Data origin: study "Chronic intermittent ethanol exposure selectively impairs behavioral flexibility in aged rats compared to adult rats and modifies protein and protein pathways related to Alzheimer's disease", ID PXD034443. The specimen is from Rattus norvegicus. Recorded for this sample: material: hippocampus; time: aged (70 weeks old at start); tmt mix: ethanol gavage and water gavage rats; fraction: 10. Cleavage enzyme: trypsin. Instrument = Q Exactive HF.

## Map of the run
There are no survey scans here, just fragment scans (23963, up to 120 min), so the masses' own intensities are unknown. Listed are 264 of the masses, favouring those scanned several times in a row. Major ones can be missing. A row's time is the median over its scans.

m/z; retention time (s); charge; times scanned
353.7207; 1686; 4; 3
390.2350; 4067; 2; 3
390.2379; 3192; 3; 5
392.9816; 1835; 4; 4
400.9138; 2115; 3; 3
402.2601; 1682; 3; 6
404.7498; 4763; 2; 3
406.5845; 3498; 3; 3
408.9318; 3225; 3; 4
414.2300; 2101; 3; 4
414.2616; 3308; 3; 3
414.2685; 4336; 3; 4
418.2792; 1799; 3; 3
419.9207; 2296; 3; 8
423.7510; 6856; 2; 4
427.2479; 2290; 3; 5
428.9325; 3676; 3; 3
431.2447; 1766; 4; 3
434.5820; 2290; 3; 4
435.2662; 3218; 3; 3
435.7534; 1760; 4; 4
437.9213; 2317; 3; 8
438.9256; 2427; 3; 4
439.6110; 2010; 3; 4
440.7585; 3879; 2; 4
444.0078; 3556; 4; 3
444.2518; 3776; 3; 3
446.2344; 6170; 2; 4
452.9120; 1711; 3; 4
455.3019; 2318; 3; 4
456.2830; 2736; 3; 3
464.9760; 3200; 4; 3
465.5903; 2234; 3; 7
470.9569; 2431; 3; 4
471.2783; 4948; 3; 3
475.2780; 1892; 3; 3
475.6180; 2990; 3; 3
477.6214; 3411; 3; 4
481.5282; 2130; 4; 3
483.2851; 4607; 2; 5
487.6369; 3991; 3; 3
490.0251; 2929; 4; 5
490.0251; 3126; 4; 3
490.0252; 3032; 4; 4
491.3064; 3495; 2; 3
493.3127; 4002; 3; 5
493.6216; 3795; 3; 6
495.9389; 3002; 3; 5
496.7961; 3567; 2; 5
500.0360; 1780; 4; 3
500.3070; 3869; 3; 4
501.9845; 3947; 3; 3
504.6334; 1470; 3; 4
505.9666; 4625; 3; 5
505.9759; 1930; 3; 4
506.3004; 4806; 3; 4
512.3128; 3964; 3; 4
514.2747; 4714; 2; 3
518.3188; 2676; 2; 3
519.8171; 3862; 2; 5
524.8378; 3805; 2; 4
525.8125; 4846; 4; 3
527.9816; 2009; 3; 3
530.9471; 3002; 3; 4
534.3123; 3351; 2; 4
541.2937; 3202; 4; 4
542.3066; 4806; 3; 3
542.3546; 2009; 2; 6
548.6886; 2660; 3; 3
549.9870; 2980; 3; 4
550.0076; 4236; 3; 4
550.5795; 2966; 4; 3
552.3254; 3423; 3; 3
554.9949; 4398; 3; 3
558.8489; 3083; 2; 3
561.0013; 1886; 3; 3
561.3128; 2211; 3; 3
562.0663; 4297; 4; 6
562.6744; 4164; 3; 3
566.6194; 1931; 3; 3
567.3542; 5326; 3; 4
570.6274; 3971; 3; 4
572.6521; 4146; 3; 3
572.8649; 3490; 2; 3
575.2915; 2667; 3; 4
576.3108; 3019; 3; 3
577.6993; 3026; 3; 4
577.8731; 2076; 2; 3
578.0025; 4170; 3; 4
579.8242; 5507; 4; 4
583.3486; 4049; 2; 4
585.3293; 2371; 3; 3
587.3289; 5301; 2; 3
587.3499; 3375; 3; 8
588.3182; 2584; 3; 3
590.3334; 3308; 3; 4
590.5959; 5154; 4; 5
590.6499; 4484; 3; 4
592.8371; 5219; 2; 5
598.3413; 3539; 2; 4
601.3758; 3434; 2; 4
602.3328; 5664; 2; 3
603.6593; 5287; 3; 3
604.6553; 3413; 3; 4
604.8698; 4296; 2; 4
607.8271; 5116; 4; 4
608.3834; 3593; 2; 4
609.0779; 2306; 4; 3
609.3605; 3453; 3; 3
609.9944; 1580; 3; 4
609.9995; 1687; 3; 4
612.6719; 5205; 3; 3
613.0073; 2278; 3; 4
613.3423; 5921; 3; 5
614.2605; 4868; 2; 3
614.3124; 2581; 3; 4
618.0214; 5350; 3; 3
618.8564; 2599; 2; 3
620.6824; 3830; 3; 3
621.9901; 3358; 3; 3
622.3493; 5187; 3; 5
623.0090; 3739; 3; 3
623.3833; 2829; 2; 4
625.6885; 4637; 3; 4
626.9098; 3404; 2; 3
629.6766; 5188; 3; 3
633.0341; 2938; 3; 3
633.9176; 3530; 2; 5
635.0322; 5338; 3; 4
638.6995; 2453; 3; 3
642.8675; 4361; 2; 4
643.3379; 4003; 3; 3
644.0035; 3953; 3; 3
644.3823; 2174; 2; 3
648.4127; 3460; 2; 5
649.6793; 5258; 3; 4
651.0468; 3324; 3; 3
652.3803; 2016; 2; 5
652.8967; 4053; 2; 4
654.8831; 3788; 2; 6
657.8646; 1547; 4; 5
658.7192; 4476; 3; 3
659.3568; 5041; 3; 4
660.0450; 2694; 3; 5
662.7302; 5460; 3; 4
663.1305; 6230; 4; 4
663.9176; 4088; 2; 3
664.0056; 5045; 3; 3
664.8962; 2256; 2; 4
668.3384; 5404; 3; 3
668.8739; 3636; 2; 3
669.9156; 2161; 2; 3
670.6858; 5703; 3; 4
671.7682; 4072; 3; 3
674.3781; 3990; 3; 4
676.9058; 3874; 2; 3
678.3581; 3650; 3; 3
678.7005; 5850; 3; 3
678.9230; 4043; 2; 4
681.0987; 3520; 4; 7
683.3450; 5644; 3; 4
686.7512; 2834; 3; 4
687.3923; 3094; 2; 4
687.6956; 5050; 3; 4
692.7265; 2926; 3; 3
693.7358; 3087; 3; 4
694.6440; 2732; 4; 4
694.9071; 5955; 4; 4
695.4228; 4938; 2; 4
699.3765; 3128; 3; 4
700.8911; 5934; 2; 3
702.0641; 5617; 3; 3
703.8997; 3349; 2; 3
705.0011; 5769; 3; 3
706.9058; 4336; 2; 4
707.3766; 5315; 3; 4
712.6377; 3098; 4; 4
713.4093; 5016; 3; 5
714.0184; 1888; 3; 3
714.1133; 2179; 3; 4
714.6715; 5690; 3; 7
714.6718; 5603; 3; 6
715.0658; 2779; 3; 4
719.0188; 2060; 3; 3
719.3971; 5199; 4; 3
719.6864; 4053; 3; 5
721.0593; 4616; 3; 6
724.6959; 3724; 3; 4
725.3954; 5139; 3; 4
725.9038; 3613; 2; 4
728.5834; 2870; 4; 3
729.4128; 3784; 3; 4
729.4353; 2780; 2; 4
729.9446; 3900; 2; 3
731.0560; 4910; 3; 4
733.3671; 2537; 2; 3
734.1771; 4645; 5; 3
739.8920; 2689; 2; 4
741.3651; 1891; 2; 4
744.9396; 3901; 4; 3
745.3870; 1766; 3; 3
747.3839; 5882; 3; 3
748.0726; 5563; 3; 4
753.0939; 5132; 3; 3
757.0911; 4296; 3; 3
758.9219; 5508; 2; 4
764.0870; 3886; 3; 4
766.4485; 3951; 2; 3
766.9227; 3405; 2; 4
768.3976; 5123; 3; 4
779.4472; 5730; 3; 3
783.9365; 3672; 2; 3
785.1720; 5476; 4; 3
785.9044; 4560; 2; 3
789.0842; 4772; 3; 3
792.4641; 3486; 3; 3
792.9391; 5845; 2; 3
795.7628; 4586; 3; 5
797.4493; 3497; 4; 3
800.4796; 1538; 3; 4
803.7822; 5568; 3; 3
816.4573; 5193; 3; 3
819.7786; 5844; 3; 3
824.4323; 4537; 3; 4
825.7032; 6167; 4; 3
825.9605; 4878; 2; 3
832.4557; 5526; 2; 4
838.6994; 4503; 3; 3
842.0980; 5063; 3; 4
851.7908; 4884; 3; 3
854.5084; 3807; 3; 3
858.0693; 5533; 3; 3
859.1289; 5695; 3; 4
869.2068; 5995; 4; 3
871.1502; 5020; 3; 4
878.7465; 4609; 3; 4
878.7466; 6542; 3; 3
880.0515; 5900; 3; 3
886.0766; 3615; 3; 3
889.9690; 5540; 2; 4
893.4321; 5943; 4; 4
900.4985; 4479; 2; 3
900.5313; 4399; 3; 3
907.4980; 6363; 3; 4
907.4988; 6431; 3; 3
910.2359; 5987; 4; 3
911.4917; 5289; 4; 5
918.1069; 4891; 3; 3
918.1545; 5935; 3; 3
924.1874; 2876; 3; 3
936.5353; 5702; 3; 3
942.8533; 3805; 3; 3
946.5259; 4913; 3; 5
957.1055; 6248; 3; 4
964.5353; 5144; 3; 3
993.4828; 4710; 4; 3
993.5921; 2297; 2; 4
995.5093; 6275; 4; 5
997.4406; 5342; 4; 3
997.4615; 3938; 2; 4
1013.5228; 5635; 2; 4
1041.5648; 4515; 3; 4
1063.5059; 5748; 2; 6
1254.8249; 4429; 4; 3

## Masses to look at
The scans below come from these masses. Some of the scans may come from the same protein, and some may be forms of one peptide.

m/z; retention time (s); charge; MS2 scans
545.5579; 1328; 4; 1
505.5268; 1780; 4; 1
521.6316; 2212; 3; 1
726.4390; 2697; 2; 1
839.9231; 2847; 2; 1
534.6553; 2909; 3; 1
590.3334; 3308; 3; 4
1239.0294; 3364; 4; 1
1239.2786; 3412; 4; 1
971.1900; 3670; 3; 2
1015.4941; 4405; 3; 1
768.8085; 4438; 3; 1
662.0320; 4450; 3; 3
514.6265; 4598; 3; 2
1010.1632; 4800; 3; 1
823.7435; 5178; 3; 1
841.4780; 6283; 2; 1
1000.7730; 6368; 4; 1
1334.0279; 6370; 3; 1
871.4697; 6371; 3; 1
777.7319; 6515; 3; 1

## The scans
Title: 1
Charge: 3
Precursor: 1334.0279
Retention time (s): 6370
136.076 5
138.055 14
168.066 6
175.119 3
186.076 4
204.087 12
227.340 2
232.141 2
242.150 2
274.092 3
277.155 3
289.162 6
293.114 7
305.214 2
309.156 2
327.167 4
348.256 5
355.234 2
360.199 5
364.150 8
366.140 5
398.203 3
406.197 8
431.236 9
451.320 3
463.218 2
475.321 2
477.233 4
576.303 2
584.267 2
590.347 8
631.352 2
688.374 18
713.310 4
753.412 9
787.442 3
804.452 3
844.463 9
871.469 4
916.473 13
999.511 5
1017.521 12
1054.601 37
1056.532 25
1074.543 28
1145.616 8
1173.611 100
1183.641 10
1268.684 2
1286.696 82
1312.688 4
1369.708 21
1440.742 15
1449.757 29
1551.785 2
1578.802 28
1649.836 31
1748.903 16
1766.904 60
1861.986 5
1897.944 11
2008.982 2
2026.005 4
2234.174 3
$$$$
Top candidate: [TMTpro]-GLDYYTGVIYEAVLLQMPTQAGEEPLGVGSIAAGGR (secure, 99%)
Source protein: Histidine--tRNA ligase, cytoplasmic (Hars1, Q4QQV4)
Matched peaks:
175.12  y1
232.14  y2
289.16  y3
360.20  y4
431.24  y5
631.35  y7
688.37  y8
787.44  y9
844.46  y10
1054.60  y12
1183.64  y13
1312.69  y14
1369.71  y15
1440.74  y16
1766.90  y19
1897.94  y20
2026.01  y21
475.32  b2
590.35  b3
753.41  b4
916.47  b5
1017.52  b6
1074.54  b7
1173.61  b8
1286.70  b9
1449.76  b10
1578.80  b11
1649.84  b12
1748.90  b13
1861.99  b14
2234.17  b17
1551.79  y17-NH3
2008.98  y21-NH3
999.51  b6-H2O
1056.53  b7-H2O
1268.68  b9-H2O
1145.62  a8
242.15  LQ internal
277.16  IY internal
293.11  YE internal
309.16  PTQ-H2O internal
327.17  PTQ internal
355.23  LLQ internal
364.15  YEA internal
398.20  PTQA internal
406.20  IYE internal
463.22  YEAV internal
477.23  IYEA internal
584.27  PTQAGE internal
136.08  immonium Y
305.21  whole tag

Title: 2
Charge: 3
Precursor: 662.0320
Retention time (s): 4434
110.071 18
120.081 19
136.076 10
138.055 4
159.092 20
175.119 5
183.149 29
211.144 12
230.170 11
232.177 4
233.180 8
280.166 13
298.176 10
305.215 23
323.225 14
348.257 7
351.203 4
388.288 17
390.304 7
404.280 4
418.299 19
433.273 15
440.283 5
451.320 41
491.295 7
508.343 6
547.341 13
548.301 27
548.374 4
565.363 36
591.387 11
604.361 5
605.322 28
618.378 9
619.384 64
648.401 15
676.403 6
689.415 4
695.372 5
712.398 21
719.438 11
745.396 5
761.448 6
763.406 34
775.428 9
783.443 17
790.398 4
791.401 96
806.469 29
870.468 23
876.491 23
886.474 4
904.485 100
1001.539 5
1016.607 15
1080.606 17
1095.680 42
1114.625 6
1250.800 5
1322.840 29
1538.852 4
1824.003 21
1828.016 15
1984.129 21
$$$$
Top candidate: [TMTpro]-QN[Deamidated]GWLPISAM[Oxidation]NK[TMTpro] (secure, 99%)
Source protein: NADH dehydrogenase [ubiquinone] flavoprotein 2, mitochondrial (Ndufv2, P19234)
Matched peaks:
451.32  y1
565.36  y2
712.40  y3
783.44  y4
870.47  y5
1080.61  y7
433.27  b1
548.30  b2
605.32  b3
791.40  b4
904.49  b5
1001.54  b6
1114.63  b7
648.40  y3-CH4SO
695.37  y3-NH3
719.44  y4-CH4SO
806.47  y5-CH4SO
1016.61  y7-CH4SO
886.47  b5-H2O
763.41  a4
876.49  a5
183.15  LP-CO internal
211.14  LP internal
280.17  PIS-H2O internal
298.18  PIS internal
159.09  immonium W
305.22  whole tag

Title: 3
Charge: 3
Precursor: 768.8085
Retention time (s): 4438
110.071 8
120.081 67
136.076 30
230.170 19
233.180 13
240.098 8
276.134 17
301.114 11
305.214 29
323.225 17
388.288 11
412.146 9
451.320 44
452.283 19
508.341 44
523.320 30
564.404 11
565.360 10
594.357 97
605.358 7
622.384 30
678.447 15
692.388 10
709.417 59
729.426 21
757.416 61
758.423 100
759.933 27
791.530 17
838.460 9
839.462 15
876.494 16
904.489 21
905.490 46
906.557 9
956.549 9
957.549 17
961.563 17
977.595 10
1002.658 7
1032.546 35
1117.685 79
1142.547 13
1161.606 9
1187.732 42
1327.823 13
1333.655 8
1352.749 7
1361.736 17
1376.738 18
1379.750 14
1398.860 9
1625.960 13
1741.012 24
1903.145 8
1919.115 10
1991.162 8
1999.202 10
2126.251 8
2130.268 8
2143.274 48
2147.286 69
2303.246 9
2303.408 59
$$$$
Top candidate: [TMTpro]-PPAK[TMTpro]DPLADLNIK[TMTpro] (secure, 99%)
Source protein: Clathrin coat assembly protein AP180 (Snap91, Q05140)
Matched peaks:
451.32  y1
564.40  y2
678.45  y3
791.53  y4
906.56  y5
977.60  y6
1187.73  y8
1903.15  y12
1002.66  b4
1117.69  b5
1327.82  b7
1398.86  b8
1741.01  b11
305.21  whole tag

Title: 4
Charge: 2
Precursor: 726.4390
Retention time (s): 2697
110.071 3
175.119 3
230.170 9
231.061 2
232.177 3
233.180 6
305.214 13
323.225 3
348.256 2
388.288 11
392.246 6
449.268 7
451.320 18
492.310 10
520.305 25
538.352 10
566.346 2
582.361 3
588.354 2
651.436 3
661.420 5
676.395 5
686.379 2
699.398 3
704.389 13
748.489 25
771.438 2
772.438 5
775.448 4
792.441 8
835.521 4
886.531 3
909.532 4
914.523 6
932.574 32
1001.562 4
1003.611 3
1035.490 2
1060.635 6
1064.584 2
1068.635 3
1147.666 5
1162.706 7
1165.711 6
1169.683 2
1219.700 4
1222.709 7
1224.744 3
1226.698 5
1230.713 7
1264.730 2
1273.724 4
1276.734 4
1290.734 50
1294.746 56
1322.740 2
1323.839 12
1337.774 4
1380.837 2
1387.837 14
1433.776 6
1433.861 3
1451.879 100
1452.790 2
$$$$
Top candidate: [TMTpro]-SGAPSPLSK[TMTpro] (secure, 99%)
Source protein: Clathrin coat assembly protein AP180 (Snap91, Q05140)
Matched peaks:
451.32  y1
538.35  y2
651.44  y3
748.49  y4
835.52  y5
932.57  y6
1003.61  y7
1060.64  y8
392.25  b1
449.27  b2
520.31  b3
704.39  b5
914.52  b7
1001.56  b8
686.38  b5-H2O
492.31  a3
676.40  a5
886.53  a7
1451.88  prec
305.21  whole tag

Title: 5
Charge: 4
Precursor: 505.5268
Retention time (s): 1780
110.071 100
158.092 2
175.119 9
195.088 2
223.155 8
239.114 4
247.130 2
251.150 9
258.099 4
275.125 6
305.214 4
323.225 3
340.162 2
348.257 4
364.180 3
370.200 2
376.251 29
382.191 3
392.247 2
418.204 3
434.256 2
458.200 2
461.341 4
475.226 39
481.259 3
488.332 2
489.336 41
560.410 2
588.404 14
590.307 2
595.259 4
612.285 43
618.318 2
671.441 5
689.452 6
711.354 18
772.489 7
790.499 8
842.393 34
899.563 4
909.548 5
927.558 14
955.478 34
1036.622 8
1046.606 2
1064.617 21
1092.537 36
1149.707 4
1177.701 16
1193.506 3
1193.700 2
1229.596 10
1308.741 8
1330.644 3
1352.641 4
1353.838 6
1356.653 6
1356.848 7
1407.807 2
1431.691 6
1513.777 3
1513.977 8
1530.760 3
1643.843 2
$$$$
Top candidate: [TMTpro]-ALVTTHHLMVHGNER (secure, 99%)
Source protein: Clathrin coat assembly protein AP180 (Snap91, Q05140)
Matched peaks:
175.12  y1
418.20  y3
475.23  y4
612.29  y5
711.35  y6
842.39  y7
955.48  y8
1092.54  y9
1229.60  y10
1330.64  y11
1431.69  y12
1530.76  y13
1643.84  y14
376.25  b1
489.34  b2
588.40  b3
689.45  b4
790.50  b5
927.56  b6
1064.62  b7
1177.70  b8
1308.74  b9
1407.81  b10
158.09  y1-NH3
458.20  y4-NH3
595.26  y5-NH3
671.44  b4-H2O
772.49  b5-H2O
909.55  b6-H2O
1046.61  b7-H2O
348.26  a1
461.34  a2
560.41  a3
899.56  a6
1036.62  a7
1149.71  a8
195.09  HG internal
223.16  HL-CO internal
239.11  TH internal
247.13  HH-CO internal
251.15  HL internal
275.13  HH internal
340.16  TTH internal
382.19  HLM internal
481.26  HLMV internal
110.07  immonium H
305.21  whole tag

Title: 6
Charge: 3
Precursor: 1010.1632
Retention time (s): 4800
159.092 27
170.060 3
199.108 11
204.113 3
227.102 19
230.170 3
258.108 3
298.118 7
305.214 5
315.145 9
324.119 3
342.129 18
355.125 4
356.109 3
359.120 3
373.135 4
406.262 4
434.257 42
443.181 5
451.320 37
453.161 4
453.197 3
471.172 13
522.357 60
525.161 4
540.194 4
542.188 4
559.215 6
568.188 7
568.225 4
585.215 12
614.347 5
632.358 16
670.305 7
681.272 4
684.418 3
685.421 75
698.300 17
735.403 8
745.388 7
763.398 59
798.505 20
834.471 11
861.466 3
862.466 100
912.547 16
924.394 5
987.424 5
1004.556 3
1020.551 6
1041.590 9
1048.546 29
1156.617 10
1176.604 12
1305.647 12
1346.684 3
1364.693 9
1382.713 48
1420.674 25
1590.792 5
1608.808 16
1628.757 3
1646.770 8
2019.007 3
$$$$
Top candidate: [TMTpro]-EPTMVWQEDPEPEDENLYAK[TMTpro] (secure, 99%)
Source protein: NADH dehydrogenase [ubiquinone] 1 beta subcomplex subunit 11, mitochondrial (Ndufb11, A6JZT7)
Matched peaks:
451.32  y1
522.36  y2
685.42  y3
798.51  y4
912.55  y5
1041.59  y6
1156.62  y7
1382.71  y9
1608.81  y11
434.26  b1
632.36  b3
763.40  b4
862.47  b5
1048.55  b6
1176.60  b7
1305.65  b8
1420.67  b9
1646.77  b11
1364.69  y9-H2O
1590.79  y11-H2O
614.35  b3-H2O
745.39  b4-H2O
1628.76  b11-H2O
406.26  a1
735.40  a4
834.47  a5
1020.55  a6
199.11  PT internal
227.10  PE internal
258.11  QE internal
315.15  WQ internal
324.12  EDP-H2O internal
342.13  EDP internal
355.13  QED-H2O internal
359.12  DEN internal
373.14  QED internal
453.20  PEPE internal
471.17  EDPE internal
559.22  WQED internal
568.23  PEPED internal
585.22  PEDEN internal
698.30  PEDENL internal
159.09  immonium W
305.21  whole tag

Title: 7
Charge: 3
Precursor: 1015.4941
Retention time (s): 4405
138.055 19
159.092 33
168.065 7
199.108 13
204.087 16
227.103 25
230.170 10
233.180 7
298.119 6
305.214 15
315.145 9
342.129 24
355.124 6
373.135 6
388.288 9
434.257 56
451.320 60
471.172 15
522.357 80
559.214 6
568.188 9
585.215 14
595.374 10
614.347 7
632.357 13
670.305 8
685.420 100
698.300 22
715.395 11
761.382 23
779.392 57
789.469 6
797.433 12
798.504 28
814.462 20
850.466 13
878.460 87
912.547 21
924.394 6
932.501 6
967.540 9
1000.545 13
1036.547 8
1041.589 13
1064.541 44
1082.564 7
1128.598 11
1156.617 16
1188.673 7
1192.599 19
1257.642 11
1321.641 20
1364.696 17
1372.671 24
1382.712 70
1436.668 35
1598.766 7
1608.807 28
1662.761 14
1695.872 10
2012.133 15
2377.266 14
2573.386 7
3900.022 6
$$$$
Against scan 6, this peptide measures about 15.99 Da heavier. Shared peaks include scan 6's y2, y3, y4, y5, y6, y7, y9 and y11. Moved by the same mass: that scan's b4 to 779.39, b5 to 878.46, b6 to 1064.54, b7 to 1192.60, b8 to 1321.64.
Top candidate: [TMTpro]-EPTM[Oxidation]VWQEDPEPEDENLYAK[TMTpro] (secure, 99%)
Source protein: NADH dehydrogenase [ubiquinone] 1 beta subcomplex subunit 11, mitochondrial (Ndufb11, A6JZT7)
Matched peaks:
451.32  y1
522.36  y2
685.42  y3
798.50  y4
912.55  y5
1041.59  y6
1156.62  y7
1382.71  y9
1608.81  y11
434.26  b1
632.36  b3
779.39  b4
878.46  b5
1064.54  b6
1192.60  b7
1321.64  b8
1436.67  b9
1662.76  b11
1364.70  y9-H2O
614.35  b3-H2O
715.40  b4-CH4SO
761.38  b4-H2O
814.46  b5-CH4SO
1000.55  b6-CH4SO
1128.60  b7-CH4SO
1257.64  b8-CH4SO
1372.67  b9-CH4SO
1598.77  b11-CH4SO
850.47  a5
1036.55  a6
199.11  PT internal
227.10  PE internal
315.15  WQ internal
342.13  EDP internal
355.12  QED-H2O internal
373.14  QED internal
471.17  EDPE internal
559.21  WQED internal
585.22  PEDEN internal
698.30  PEDENL internal
159.09  immonium W
305.21  whole tag

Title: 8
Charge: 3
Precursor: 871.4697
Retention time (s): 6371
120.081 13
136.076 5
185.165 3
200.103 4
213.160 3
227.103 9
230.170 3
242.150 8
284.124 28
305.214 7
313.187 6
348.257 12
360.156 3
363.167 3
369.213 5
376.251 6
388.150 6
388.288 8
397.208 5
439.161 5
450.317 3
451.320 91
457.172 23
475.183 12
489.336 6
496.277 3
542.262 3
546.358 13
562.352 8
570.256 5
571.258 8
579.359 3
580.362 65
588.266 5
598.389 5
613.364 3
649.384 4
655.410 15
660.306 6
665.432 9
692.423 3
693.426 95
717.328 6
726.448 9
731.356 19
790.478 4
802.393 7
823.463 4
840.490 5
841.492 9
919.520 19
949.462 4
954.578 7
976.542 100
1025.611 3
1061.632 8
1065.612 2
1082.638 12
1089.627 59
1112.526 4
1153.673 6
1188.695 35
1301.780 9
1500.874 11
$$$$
Top candidate: [TMTpro]-ALGFPEGLVIQAYFAC[Trioxidation]EK[TMTpro] (probable, 90%)
Source protein: UV excision repair protein RAD23 homolog B (Rad23b, Q4KMA2)
Matched peaks:
451.32  y1
580.36  y2
731.36  y3
802.39  y4
949.46  y5
1112.53  y6
376.25  b1
489.34  b2
546.36  b3
693.43  b4
790.48  b5
919.52  b6
976.54  b7
1089.63  b8
1188.70  b9
1301.78  b10
1500.87  b12
562.35  y2-H2O
348.26  a1
665.43  a4
1061.63  a8
185.17  LV-CO internal
200.10  QA internal
213.16  LV internal
227.10  PE internal
242.15  IQ internal
284.12  PEG internal
313.19  IQA internal
363.17  QAY internal
397.21  PEGL internal
496.28  PEGLV internal
120.08  immonium F
136.08  immonium Y
305.21  whole tag

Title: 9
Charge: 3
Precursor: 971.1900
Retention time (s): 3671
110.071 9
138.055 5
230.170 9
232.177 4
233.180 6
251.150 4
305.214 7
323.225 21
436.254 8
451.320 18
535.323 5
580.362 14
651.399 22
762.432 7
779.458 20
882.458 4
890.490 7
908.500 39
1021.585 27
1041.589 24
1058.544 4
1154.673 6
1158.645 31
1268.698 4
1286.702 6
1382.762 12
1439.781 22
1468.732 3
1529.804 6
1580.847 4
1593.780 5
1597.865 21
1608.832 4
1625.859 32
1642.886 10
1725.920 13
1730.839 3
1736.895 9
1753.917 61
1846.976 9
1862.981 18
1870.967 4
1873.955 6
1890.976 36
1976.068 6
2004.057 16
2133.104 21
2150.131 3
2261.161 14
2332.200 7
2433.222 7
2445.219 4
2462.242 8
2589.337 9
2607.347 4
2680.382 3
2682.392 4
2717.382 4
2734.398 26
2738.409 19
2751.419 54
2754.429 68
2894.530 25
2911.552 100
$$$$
Top candidate: [TMTpro]-FRYHLGNDIILFTTDGAAEK[TMTpro] and a sodium ion in place of a proton (+21.982 Da), position not fixed by the fragments (uncertain, 40%)
Source protein: Beta-galactosidase (Glb1, A6I3N5), if the peptide is right
Matched peaks:
451.32  y1
580.36  y2
651.40  y3
779.46  y5
1890.98  y15
2004.06  y16
908.50  b4
1021.59  b5
2133.10  b15
2261.16  b17
2332.20  b18
762.43  y5-NH3
1873.96  y15-NH3
890.49  b4-H2O
1058.54  b15-NH3^2+
2911.55  prec
110.07  immonium H
305.21  whole tag

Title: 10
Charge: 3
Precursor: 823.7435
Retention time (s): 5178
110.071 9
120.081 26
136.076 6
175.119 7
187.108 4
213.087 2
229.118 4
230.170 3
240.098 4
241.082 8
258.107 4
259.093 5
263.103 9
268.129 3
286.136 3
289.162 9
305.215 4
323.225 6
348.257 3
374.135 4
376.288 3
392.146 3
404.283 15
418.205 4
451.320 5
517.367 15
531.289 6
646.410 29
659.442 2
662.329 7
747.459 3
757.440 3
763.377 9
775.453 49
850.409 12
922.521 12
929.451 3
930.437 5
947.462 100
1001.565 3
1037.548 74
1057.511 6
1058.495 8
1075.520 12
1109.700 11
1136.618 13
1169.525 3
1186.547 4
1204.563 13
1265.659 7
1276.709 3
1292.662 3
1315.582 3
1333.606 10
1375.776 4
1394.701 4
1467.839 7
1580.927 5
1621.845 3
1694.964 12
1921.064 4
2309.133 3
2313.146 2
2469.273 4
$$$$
Top candidate: [TMTpro]-VLEEFDVEEQPSTMLENR (secure, 99%)
Source protein: Pyridine nucleotide-disulfide oxidoreductase domain-containing protein 1 (Pyroxd1, Q68FS6)
Matched peaks:
175.12  y1
289.16  y2
418.21  y3
531.29  y4
662.33  y5
763.38  y6
850.41  y7
947.46  y8
1075.52  y9
1204.56  y10
1333.61  y11
404.28  b1
517.37  b2
646.41  b3
775.45  b4
922.52  b5
1037.55  b6
1136.62  b7
1265.66  b8
1394.70  b9
929.45  y8-H2O
930.44  y8-NH3
1057.51  y9-H2O
1058.50  y9-NH3
1186.55  y10-H2O
757.44  b4-H2O
376.29  a1
747.46  a4
229.12  VE internal
240.10  EQ-H2O internal
241.08  EE-H2O internal
258.11  EQ internal
259.09  EE internal
263.10  FD internal
374.14  EFD-H2O internal
392.15  EFD internal
120.08  immonium F
305.22  whole tag

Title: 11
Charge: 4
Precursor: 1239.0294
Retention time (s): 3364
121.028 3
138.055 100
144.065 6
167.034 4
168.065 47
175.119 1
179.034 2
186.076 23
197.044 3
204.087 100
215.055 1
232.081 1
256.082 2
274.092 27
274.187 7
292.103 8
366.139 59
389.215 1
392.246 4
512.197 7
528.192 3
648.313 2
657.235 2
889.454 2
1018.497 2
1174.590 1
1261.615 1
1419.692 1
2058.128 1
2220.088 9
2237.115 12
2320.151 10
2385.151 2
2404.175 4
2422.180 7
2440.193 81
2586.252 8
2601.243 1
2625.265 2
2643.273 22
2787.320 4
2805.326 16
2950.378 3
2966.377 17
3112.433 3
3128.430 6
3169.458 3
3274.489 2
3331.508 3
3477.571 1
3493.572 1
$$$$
Top candidate: [TMTpro]-SPQSN[Glycan:HexNAc5Hex6Fuc1NeuAc2]GTSGVEQIC[Carbamidomethyl]VDVR (probable, 90%)
Source protein: Glycoprotein m6b (Gpm6b, A0A0G2JZB8)
Matched peaks:
175.12  y1
274.19  y2
389.22  y3
648.31  y5
889.45  y7
1018.50  y8
1174.59  y10
1261.62  y11
1419.69  y13
392.25  b1
138.06  oxonium HexNAc fragment
144.07  oxonium HexNAc fragment
168.07  oxonium HexNAc-2H2O
186.08  oxonium HexNAc-H2O
204.09  oxonium HexNAc
274.09  oxonium NeuAc-H2O
292.10  oxonium NeuAc
366.14  oxonium HexHexNAc
512.20  oxonium HexHexNAcFuc
528.19  oxonium Hex2HexNAc
657.24  oxonium HexHexNAcNeuAc
2237.12  Y0
2440.19  Y1
2586.25  Y1+Fuc
2643.27  Y2
2805.33  Y3

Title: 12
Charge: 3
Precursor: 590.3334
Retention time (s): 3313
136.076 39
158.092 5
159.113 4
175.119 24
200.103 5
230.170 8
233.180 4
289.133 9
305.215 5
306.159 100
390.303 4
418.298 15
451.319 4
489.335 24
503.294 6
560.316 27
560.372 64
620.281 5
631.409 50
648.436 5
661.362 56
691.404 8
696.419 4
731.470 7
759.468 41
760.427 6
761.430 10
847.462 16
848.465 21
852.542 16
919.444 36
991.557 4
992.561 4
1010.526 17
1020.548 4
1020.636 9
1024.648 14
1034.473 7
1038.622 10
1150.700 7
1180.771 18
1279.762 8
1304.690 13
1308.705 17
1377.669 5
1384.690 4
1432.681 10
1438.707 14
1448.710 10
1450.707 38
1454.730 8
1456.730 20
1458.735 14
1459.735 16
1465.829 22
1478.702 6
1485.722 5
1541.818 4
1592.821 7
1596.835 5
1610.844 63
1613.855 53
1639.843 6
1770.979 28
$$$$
Top candidate: [TMTpro]-IAAAQYSVTGSAVAR (secure, 99%)
Source protein: Clathrin coat assembly protein AP180 (Snap91, Q05140)
Matched peaks:
175.12  y1
503.29  y5
560.32  y6
661.36  y7
760.43  y8
847.46  y9
1010.53  y10
418.30  b1
489.34  b2
560.37  b3
631.41  b4
759.47  b5
158.09  y1-NH3
991.56  b7-H2O
390.30  a1
731.47  a5
136.08  immonium Y
305.22  whole tag
992.56  b7-H2O iso1

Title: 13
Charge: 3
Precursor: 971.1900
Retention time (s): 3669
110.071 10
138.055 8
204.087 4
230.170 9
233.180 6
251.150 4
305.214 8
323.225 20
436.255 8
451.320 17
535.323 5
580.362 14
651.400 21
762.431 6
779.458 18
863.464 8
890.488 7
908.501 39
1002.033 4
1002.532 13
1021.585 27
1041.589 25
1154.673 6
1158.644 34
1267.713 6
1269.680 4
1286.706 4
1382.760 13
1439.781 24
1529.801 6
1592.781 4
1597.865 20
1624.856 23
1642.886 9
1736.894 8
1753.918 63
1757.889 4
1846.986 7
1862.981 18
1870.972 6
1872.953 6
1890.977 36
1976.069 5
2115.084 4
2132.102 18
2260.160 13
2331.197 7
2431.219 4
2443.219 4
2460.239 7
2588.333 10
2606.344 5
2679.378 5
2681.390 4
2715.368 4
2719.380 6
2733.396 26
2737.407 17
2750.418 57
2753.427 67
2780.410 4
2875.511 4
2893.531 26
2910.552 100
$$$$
Top candidate: [TMTpro]-FRYHLGNDIILFTTDGAAEK[TMTpro] with a sodium ion in place of a proton (+21.982 Da); the site is not settled (uncertain, 40%)
Source protein: Beta-galactosidase (Glb1, A6I3N5), if the peptide is right
Matched peaks:
451.32  y1
580.36  y2
651.40  y3
779.46  y5
1890.98  y15
1002.53  y16^2+
908.50  b4
1021.59  b5
762.43  y5-NH3
1872.95  y15-H2O
890.49  b4-H2O
2115.08  b15-H2O
2443.22  b19-H2O
110.07  immonium H
305.21  whole tag

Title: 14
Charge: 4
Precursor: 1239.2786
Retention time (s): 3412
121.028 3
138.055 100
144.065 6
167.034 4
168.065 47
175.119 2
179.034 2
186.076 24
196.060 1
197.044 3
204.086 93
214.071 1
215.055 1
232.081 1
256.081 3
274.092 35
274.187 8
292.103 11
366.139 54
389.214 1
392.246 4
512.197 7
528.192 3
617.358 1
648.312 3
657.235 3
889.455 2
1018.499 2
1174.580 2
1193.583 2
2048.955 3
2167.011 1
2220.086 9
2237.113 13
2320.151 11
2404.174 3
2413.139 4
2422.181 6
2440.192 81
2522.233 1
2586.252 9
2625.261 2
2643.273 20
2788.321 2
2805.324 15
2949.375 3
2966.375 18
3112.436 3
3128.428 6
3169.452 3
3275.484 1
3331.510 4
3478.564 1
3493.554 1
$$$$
Top candidate: [TMTpro]-SPQSN[Glycan:HexNAc5Hex6Fuc1NeuAc2]GTSGVEQIC[Carbamidomethyl]VDVR selected as M+1 (probable, 90%)
Source protein: Glycoprotein m6b (Gpm6b, A0A0G2JZB8)
Matched peaks:
175.12  y1
274.19  y2
389.21  y3
648.31  y5
889.46  y7
1018.50  y8
1174.58  y10
392.25  b1
617.36  b3
138.06  oxonium HexNAc fragment
144.07  oxonium HexNAc fragment
168.07  oxonium HexNAc-2H2O
186.08  oxonium HexNAc-H2O
204.09  oxonium HexNAc
274.09  oxonium NeuAc-H2O
292.10  oxonium NeuAc
366.14  oxonium HexHexNAc
512.20  oxonium HexHexNAcFuc
528.19  oxonium Hex2HexNAc
657.24  oxonium HexHexNAcNeuAc
2237.11  Y0
2440.19  Y1
2586.25  Y1+Fuc
2643.27  Y2
2805.32  Y3

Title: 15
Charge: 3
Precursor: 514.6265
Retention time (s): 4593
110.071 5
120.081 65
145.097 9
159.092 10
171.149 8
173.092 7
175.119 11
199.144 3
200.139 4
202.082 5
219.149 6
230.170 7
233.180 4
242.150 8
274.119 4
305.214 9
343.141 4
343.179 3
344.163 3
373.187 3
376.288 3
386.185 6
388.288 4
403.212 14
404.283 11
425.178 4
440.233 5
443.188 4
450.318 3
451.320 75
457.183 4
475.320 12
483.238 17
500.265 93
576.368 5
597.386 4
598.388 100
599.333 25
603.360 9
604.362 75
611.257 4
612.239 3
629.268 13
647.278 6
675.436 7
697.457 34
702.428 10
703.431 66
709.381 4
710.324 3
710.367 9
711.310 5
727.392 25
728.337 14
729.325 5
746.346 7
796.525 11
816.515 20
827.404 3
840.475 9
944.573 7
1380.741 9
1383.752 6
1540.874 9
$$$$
Top candidate: ATNSSWVVVFK[TMTpro] (secure, 99%)
Source protein: Clathrin coat assembly protein AP180 (Snap91, Q05140)
Matched peaks:
451.32  y1
598.39  y2
697.46  y3
796.53  y4
173.09  b2
647.28  b6
746.35  b7
443.19  b5-H2O
629.27  b6-H2O
728.34  b7-H2O
729.33  b7-NH3
827.40  b8-H2O
145.10  a2
171.15  VV-CO internal
199.14  VV internal
202.08  NS internal
274.12  SW internal
373.19  SWV internal
120.08  immonium F
159.09  immonium W
305.21  whole tag

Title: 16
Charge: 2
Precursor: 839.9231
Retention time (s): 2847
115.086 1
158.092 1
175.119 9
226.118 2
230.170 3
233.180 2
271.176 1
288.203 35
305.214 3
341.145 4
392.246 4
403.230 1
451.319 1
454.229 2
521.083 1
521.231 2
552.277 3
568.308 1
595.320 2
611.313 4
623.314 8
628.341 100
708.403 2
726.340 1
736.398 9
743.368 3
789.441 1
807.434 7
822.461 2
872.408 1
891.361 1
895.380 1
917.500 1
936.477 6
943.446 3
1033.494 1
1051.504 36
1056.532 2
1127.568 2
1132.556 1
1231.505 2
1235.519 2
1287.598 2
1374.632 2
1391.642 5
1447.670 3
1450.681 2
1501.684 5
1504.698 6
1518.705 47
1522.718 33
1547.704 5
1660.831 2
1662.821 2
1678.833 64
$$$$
Top candidate: [TMTpro]-SC[Carbamidomethyl]ALAEDPQDLR (secure, 99%)
Source protein: Cell division cycle and apoptosis regulator protein 1 (Ccar1, D4A2P1)
Matched peaks:
175.12  y1
288.20  y2
403.23  y3
628.34  y5
743.37  y6
872.41  y7
943.45  y8
1056.53  y9
1127.57  y10
1287.60  y11
392.25  b1
552.28  b2
623.31  b3
736.40  b4
807.43  b5
936.48  b6
1051.50  b7
1391.64  b10
158.09  y1-NH3
271.18  y2-NH3
611.31  y5-NH3
726.34  y6-NH3
1033.49  b7-H2O
595.32  a3
708.40  a4
1678.83  prec
226.12  PQ internal
341.15  DPQ internal
454.23  PQDL internal
305.21  whole tag

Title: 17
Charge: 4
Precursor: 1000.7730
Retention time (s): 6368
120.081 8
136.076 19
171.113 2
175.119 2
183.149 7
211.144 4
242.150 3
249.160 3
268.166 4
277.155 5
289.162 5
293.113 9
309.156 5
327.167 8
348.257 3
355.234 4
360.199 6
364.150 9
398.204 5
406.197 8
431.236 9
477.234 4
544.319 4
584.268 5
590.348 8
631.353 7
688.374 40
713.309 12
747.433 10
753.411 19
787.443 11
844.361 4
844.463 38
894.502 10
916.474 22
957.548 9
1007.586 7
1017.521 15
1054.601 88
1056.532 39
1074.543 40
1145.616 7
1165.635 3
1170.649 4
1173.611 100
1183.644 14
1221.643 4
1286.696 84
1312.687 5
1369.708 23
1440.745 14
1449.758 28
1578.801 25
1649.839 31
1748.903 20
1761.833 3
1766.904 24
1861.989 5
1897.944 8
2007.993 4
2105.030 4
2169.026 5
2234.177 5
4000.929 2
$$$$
Same neutral mass as scan 1, in a different charge state and at about the same time. The peaks in common include scan 1's y10, y12, y13, y14, y15, y16, y19 and y20.
Top candidate: [TMTpro]-GLDYYTGVIYEAVLLQMPTQAGEEPLGVGSIAAGGR (secure, 99%)
Source protein: Histidine--tRNA ligase, cytoplasmic (Hars1, Q4QQV4)
Matched peaks:
175.12  y1
289.16  y3
360.20  y4
431.24  y5
544.32  y6
631.35  y7
688.37  y8
787.44  y9
844.46  y10
957.55  y11
1054.60  y12
1183.64  y13
1312.69  y14
1369.71  y15
1440.75  y16
1766.90  y19
1897.94  y20
590.35  b3
753.41  b4
916.47  b5
1017.52  b6
1074.54  b7
1173.61  b8
1286.70  b9
1449.76  b10
1578.80  b11
1649.84  b12
1748.90  b13
1861.99  b14
2234.18  b17
1165.64  y13-H2O
2007.99  y21-H2O
1056.53  b7-H2O
1145.62  a8
171.11  AV internal
183.15  PL-CO internal
211.14  PL internal
242.15  LQ internal
249.16  IY-CO internal
268.17  PLG internal
277.16  IY internal
293.11  YE internal
309.16  PTQ-H2O internal
327.17  PTQ internal
355.23  LLQ internal
364.15  YEA internal
398.20  PTQA internal
406.20  IYE internal
477.23  IYEA internal
584.27  PTQAGE internal
136.08  immonium Y

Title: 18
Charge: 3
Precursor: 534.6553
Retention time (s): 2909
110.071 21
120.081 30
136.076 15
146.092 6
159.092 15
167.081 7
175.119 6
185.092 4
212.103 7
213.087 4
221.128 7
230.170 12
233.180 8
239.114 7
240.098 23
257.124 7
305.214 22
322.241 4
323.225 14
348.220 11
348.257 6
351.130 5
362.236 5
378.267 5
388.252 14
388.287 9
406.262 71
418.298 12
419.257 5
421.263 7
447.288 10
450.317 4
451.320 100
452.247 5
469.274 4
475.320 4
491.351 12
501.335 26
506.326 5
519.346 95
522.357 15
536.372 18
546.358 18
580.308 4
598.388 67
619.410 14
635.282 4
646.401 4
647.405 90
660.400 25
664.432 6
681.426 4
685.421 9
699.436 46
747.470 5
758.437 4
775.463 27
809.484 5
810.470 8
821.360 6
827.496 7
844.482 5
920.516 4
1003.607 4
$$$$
Top candidate: [TMTpro]-TLQQQTFK[TMTpro] (secure, 99%)
Source protein: UV excision repair protein RAD23 homolog B (Rad23b, Q4KMA2)
Matched peaks:
451.32  y1
598.39  y2
699.44  y3
827.50  y4
406.26  b1
519.35  b2
647.41  b3
775.46  b4
681.43  y3-H2O
809.48  y4-H2O
810.47  y4-NH3
469.27  y5-H2O^2+
501.34  b2-H2O
758.44  b4-NH3
378.27  a1
491.35  a2
619.41  a3
747.47  a4
257.12  QQ internal
120.08  immonium F
305.21  whole tag

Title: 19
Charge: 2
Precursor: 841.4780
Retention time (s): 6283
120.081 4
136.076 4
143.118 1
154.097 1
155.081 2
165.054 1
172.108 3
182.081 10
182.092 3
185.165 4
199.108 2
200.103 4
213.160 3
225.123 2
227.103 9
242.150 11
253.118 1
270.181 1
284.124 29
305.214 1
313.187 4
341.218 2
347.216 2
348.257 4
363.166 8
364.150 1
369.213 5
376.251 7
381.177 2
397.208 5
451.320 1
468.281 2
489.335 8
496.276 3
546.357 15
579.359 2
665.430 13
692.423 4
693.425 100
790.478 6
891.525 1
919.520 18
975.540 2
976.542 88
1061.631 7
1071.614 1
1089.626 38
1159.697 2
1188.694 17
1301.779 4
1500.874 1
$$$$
Against scan 8, this peptide measures about 930.45 Da lighter. The peaks in common include scan 8's b4, b5, b6, b7, b8, b9, b10 and b12. Shifted by that mass: scan 8's y6 to 182.08 (y1 here).
Top candidate: [TMTpro]-ALGFPEGLVIQAY (secure, 99%)
Source protein: UV excision repair protein RAD23 homolog B (Rad23b, Q4KMA2)
Matched peaks:
182.08  y1
253.12  y2
381.18  y3
376.25  b1
489.34  b2
546.36  b3
693.43  b4
790.48  b5
919.52  b6
976.54  b7
1089.63  b8
1188.69  b9
1301.78  b10
1500.87  b12
363.17  y3-H2O
364.15  y3-NH3
1071.61  b8-H2O
348.26  a1
665.43  a4
891.53  a6
1061.63  a8
172.11  QA-CO internal
185.17  LV-CO internal
199.11  PE-CO internal
200.10  QA internal
213.16  LV internal
227.10  PE internal
242.15  IQ internal
270.18  GLV internal
284.12  PEG internal
313.19  IQA internal
341.22  VIQ internal
397.21  PEGL internal
496.28  PEGLV internal
120.08  immonium F
136.08  immonium Y
305.21  whole tag

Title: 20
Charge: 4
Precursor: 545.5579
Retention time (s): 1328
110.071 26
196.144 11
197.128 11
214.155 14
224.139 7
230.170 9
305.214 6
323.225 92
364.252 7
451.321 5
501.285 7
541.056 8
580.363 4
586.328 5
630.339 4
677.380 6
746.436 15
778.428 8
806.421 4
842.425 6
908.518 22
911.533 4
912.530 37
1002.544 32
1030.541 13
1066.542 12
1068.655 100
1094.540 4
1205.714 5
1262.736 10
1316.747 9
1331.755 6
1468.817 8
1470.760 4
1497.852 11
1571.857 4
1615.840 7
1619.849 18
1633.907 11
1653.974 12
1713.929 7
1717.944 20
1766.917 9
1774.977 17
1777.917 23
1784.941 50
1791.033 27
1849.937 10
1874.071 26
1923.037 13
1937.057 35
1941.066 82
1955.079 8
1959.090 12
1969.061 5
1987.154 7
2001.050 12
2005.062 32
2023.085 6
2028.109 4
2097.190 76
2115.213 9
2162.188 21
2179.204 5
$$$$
Top candidate: unassigned

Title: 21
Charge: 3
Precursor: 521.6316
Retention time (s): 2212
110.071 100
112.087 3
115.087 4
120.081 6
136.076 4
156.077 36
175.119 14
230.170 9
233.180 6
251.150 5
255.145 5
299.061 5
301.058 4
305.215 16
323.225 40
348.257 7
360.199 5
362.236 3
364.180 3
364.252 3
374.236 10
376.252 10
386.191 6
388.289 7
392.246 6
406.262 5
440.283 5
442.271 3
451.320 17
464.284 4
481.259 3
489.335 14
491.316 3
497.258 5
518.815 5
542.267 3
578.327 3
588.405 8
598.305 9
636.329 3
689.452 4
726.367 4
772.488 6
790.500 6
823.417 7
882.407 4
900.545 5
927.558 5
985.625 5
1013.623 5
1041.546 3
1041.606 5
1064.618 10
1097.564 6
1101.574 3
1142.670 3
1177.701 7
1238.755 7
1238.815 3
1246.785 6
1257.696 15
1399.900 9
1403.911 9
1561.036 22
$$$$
Compared with scan 5, the neutral mass is about 456.21 Da lighter. Shared peaks include scan 5's b1, b2, b3, b4, b5, b6, b7 and b8. Shifted by that mass: that scan's y5 to 156.08 (y1 here), y6 to 255.15 (y2 here), y9 to 636.33 (y5 here).
Top candidate: [TMTpro]-ALVTTHHLMVH (secure, 99%)
Source protein: Clathrin coat assembly protein AP180 (Snap91, Q05140)
Matched peaks:
156.08  y1
255.15  y2
636.33  y5
376.25  b1
489.34  b2
588.41  b3
689.45  b4
790.50  b5
927.56  b6
464.28  b6^2+
1064.62  b7
1177.70  b8
481.26  y4-H2O
772.49  b5-H2O
348.26  a1
251.15  HL internal
110.07  immonium H
305.22  whole tag

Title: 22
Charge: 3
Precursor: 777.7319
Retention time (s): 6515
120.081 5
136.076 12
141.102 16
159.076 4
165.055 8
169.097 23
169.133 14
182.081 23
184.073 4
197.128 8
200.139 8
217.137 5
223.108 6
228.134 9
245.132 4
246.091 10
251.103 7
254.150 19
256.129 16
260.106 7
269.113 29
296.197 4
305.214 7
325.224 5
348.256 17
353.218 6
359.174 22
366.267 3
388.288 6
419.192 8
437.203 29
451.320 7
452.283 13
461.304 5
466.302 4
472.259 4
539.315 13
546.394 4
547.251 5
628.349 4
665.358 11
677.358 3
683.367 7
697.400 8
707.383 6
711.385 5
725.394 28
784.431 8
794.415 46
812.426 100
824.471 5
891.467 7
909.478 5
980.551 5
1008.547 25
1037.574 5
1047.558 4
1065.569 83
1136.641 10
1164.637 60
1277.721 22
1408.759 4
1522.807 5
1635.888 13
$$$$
Top candidate: [TMTpro]-FSWSPVGVLMNIMQPASY (secure, 99%)
Source protein: Alpha-aminoadipic semialdehyde synthase, mitochondrial (Aass, A2VCW9)
Matched peaks:
182.08  y1
269.11  y2
437.20  y4
452.28  b1
539.32  b2
725.39  b3
812.43  b4
909.48  b5
1008.55  b6
1065.57  b7
1164.64  b8
1277.72  b9
1408.76  b10
1522.81  b11
1635.89  b12
251.10  y2-H2O
419.19  y4-H2O
547.25  y5-H2O
707.38  b3-H2O
794.42  b4-H2O
891.47  b5-H2O
1047.56  b7-H2O
697.40  a3
784.43  a4
980.55  a6
1037.57  a7
1136.64  a8
141.10  PA-CO internal
159.08  AS internal
169.10  PA internal
169.13  PV-CO internal
197.13  PV internal
200.14  NI-CO internal
217.14  LM-CO internal
228.13  NI internal
245.13  LM internal
246.09  MN internal
254.15  PVG internal
256.13  PAS internal
260.11  MQ internal
353.22  PVGV internal
359.17  LMN internal
466.30  PVGVL internal
472.26  LMNI internal
120.08  immonium F
136.08  immonium Y
305.21  whole tag

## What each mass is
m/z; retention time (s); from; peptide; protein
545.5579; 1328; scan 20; unknown; -
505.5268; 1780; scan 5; [TMTpro]-ALVTTHHLMVHGNER; Snap91
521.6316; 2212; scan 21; [TMTpro]-ALVTTHHLMVH; Snap91
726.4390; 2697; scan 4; [TMTpro]-SGAPSPLSK[TMTpro]; Snap91
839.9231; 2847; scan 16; [TMTpro]-SC[Carbamidomethyl]ALAEDPQDLR; Ccar1
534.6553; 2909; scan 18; [TMTpro]-TLQQQTFK[TMTpro]; Rad23b
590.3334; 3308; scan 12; [TMTpro]-IAAAQYSVTGSAVAR; Snap91
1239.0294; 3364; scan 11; [TMTpro]-SPQSN[Glycan:HexNAc5Hex6Fuc1NeuAc2]GTSGVEQIC[Carbamidomethyl]VDVR; Gpm6b
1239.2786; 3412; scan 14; [TMTpro]-SPQSN[Glycan:HexNAc5Hex6Fuc1NeuAc2]GTSGVEQIC[Carbamidomethyl]VDVR selected as M+1; Gpm6b
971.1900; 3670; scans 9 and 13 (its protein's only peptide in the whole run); [TMTpro]-FRYHLGNDIILFTTDGAAEK[TMTpro] with a sodium ion in place of a proton (+21.982 Da) (unlocalised) (only a guess); Glb1, if the peptide is right (rests on one peptide)
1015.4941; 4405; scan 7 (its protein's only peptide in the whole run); [TMTpro]-EPTM[Oxidation]VWQEDPEPEDENLYAK[TMTpro]; Ndufb11 (rests on one peptide)
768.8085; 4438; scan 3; [TMTpro]-PPAK[TMTpro]DPLADLNIK[TMTpro]; Snap91
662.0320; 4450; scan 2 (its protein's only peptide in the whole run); [TMTpro]-QN[Deamidated]GWLPISAM[Oxidation]NK[TMTpro]; Ndufv2 (rests on one peptide)
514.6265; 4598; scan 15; ATNSSWVVVFK[TMTpro]; Snap91
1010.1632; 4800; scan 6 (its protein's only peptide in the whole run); [TMTpro]-EPTMVWQEDPEPEDENLYAK[TMTpro]; Ndufb11 (rests on one peptide)
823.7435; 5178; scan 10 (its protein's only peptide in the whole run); [TMTpro]-VLEEFDVEEQPSTMLENR; Pyroxd1 (rests on one peptide)
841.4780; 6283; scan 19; [TMTpro]-ALGFPEGLVIQAY; Rad23b
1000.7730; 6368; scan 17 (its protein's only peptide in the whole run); [TMTpro]-GLDYYTGVIYEAVLLQMPTQAGEEPLGVGSIAAGGR; Hars1 (rests on one peptide)
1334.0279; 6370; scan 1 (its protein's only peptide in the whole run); [TMTpro]-GLDYYTGVIYEAVLLQMPTQAGEEPLGVGSIAAGGR; Hars1 (rests on one peptide)
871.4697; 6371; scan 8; [TMTpro]-ALGFPEGLVIQAYFAC[Trioxidation]EK[TMTpro]; Rad23b
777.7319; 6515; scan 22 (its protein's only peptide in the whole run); [TMTpro]-FSWSPVGVLMNIMQPASY; Aass (rests on one peptide)

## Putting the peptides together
- Scans 3, 4, 5, 12, 15 and 21: 6 peptides of Clathrin coat assembly protein AP180 (Snap91, Q05140). These scans cover residues 10-24, 67-92, 296-304 and 900-912 of its 915 residues.
- Scans 8, 18 and 19: 3 peptides of UV excision repair protein RAD23 homolog B (Rad23b, Q4KMA2). These scans cover residues 7-14 and 381-398 of its 415 residues.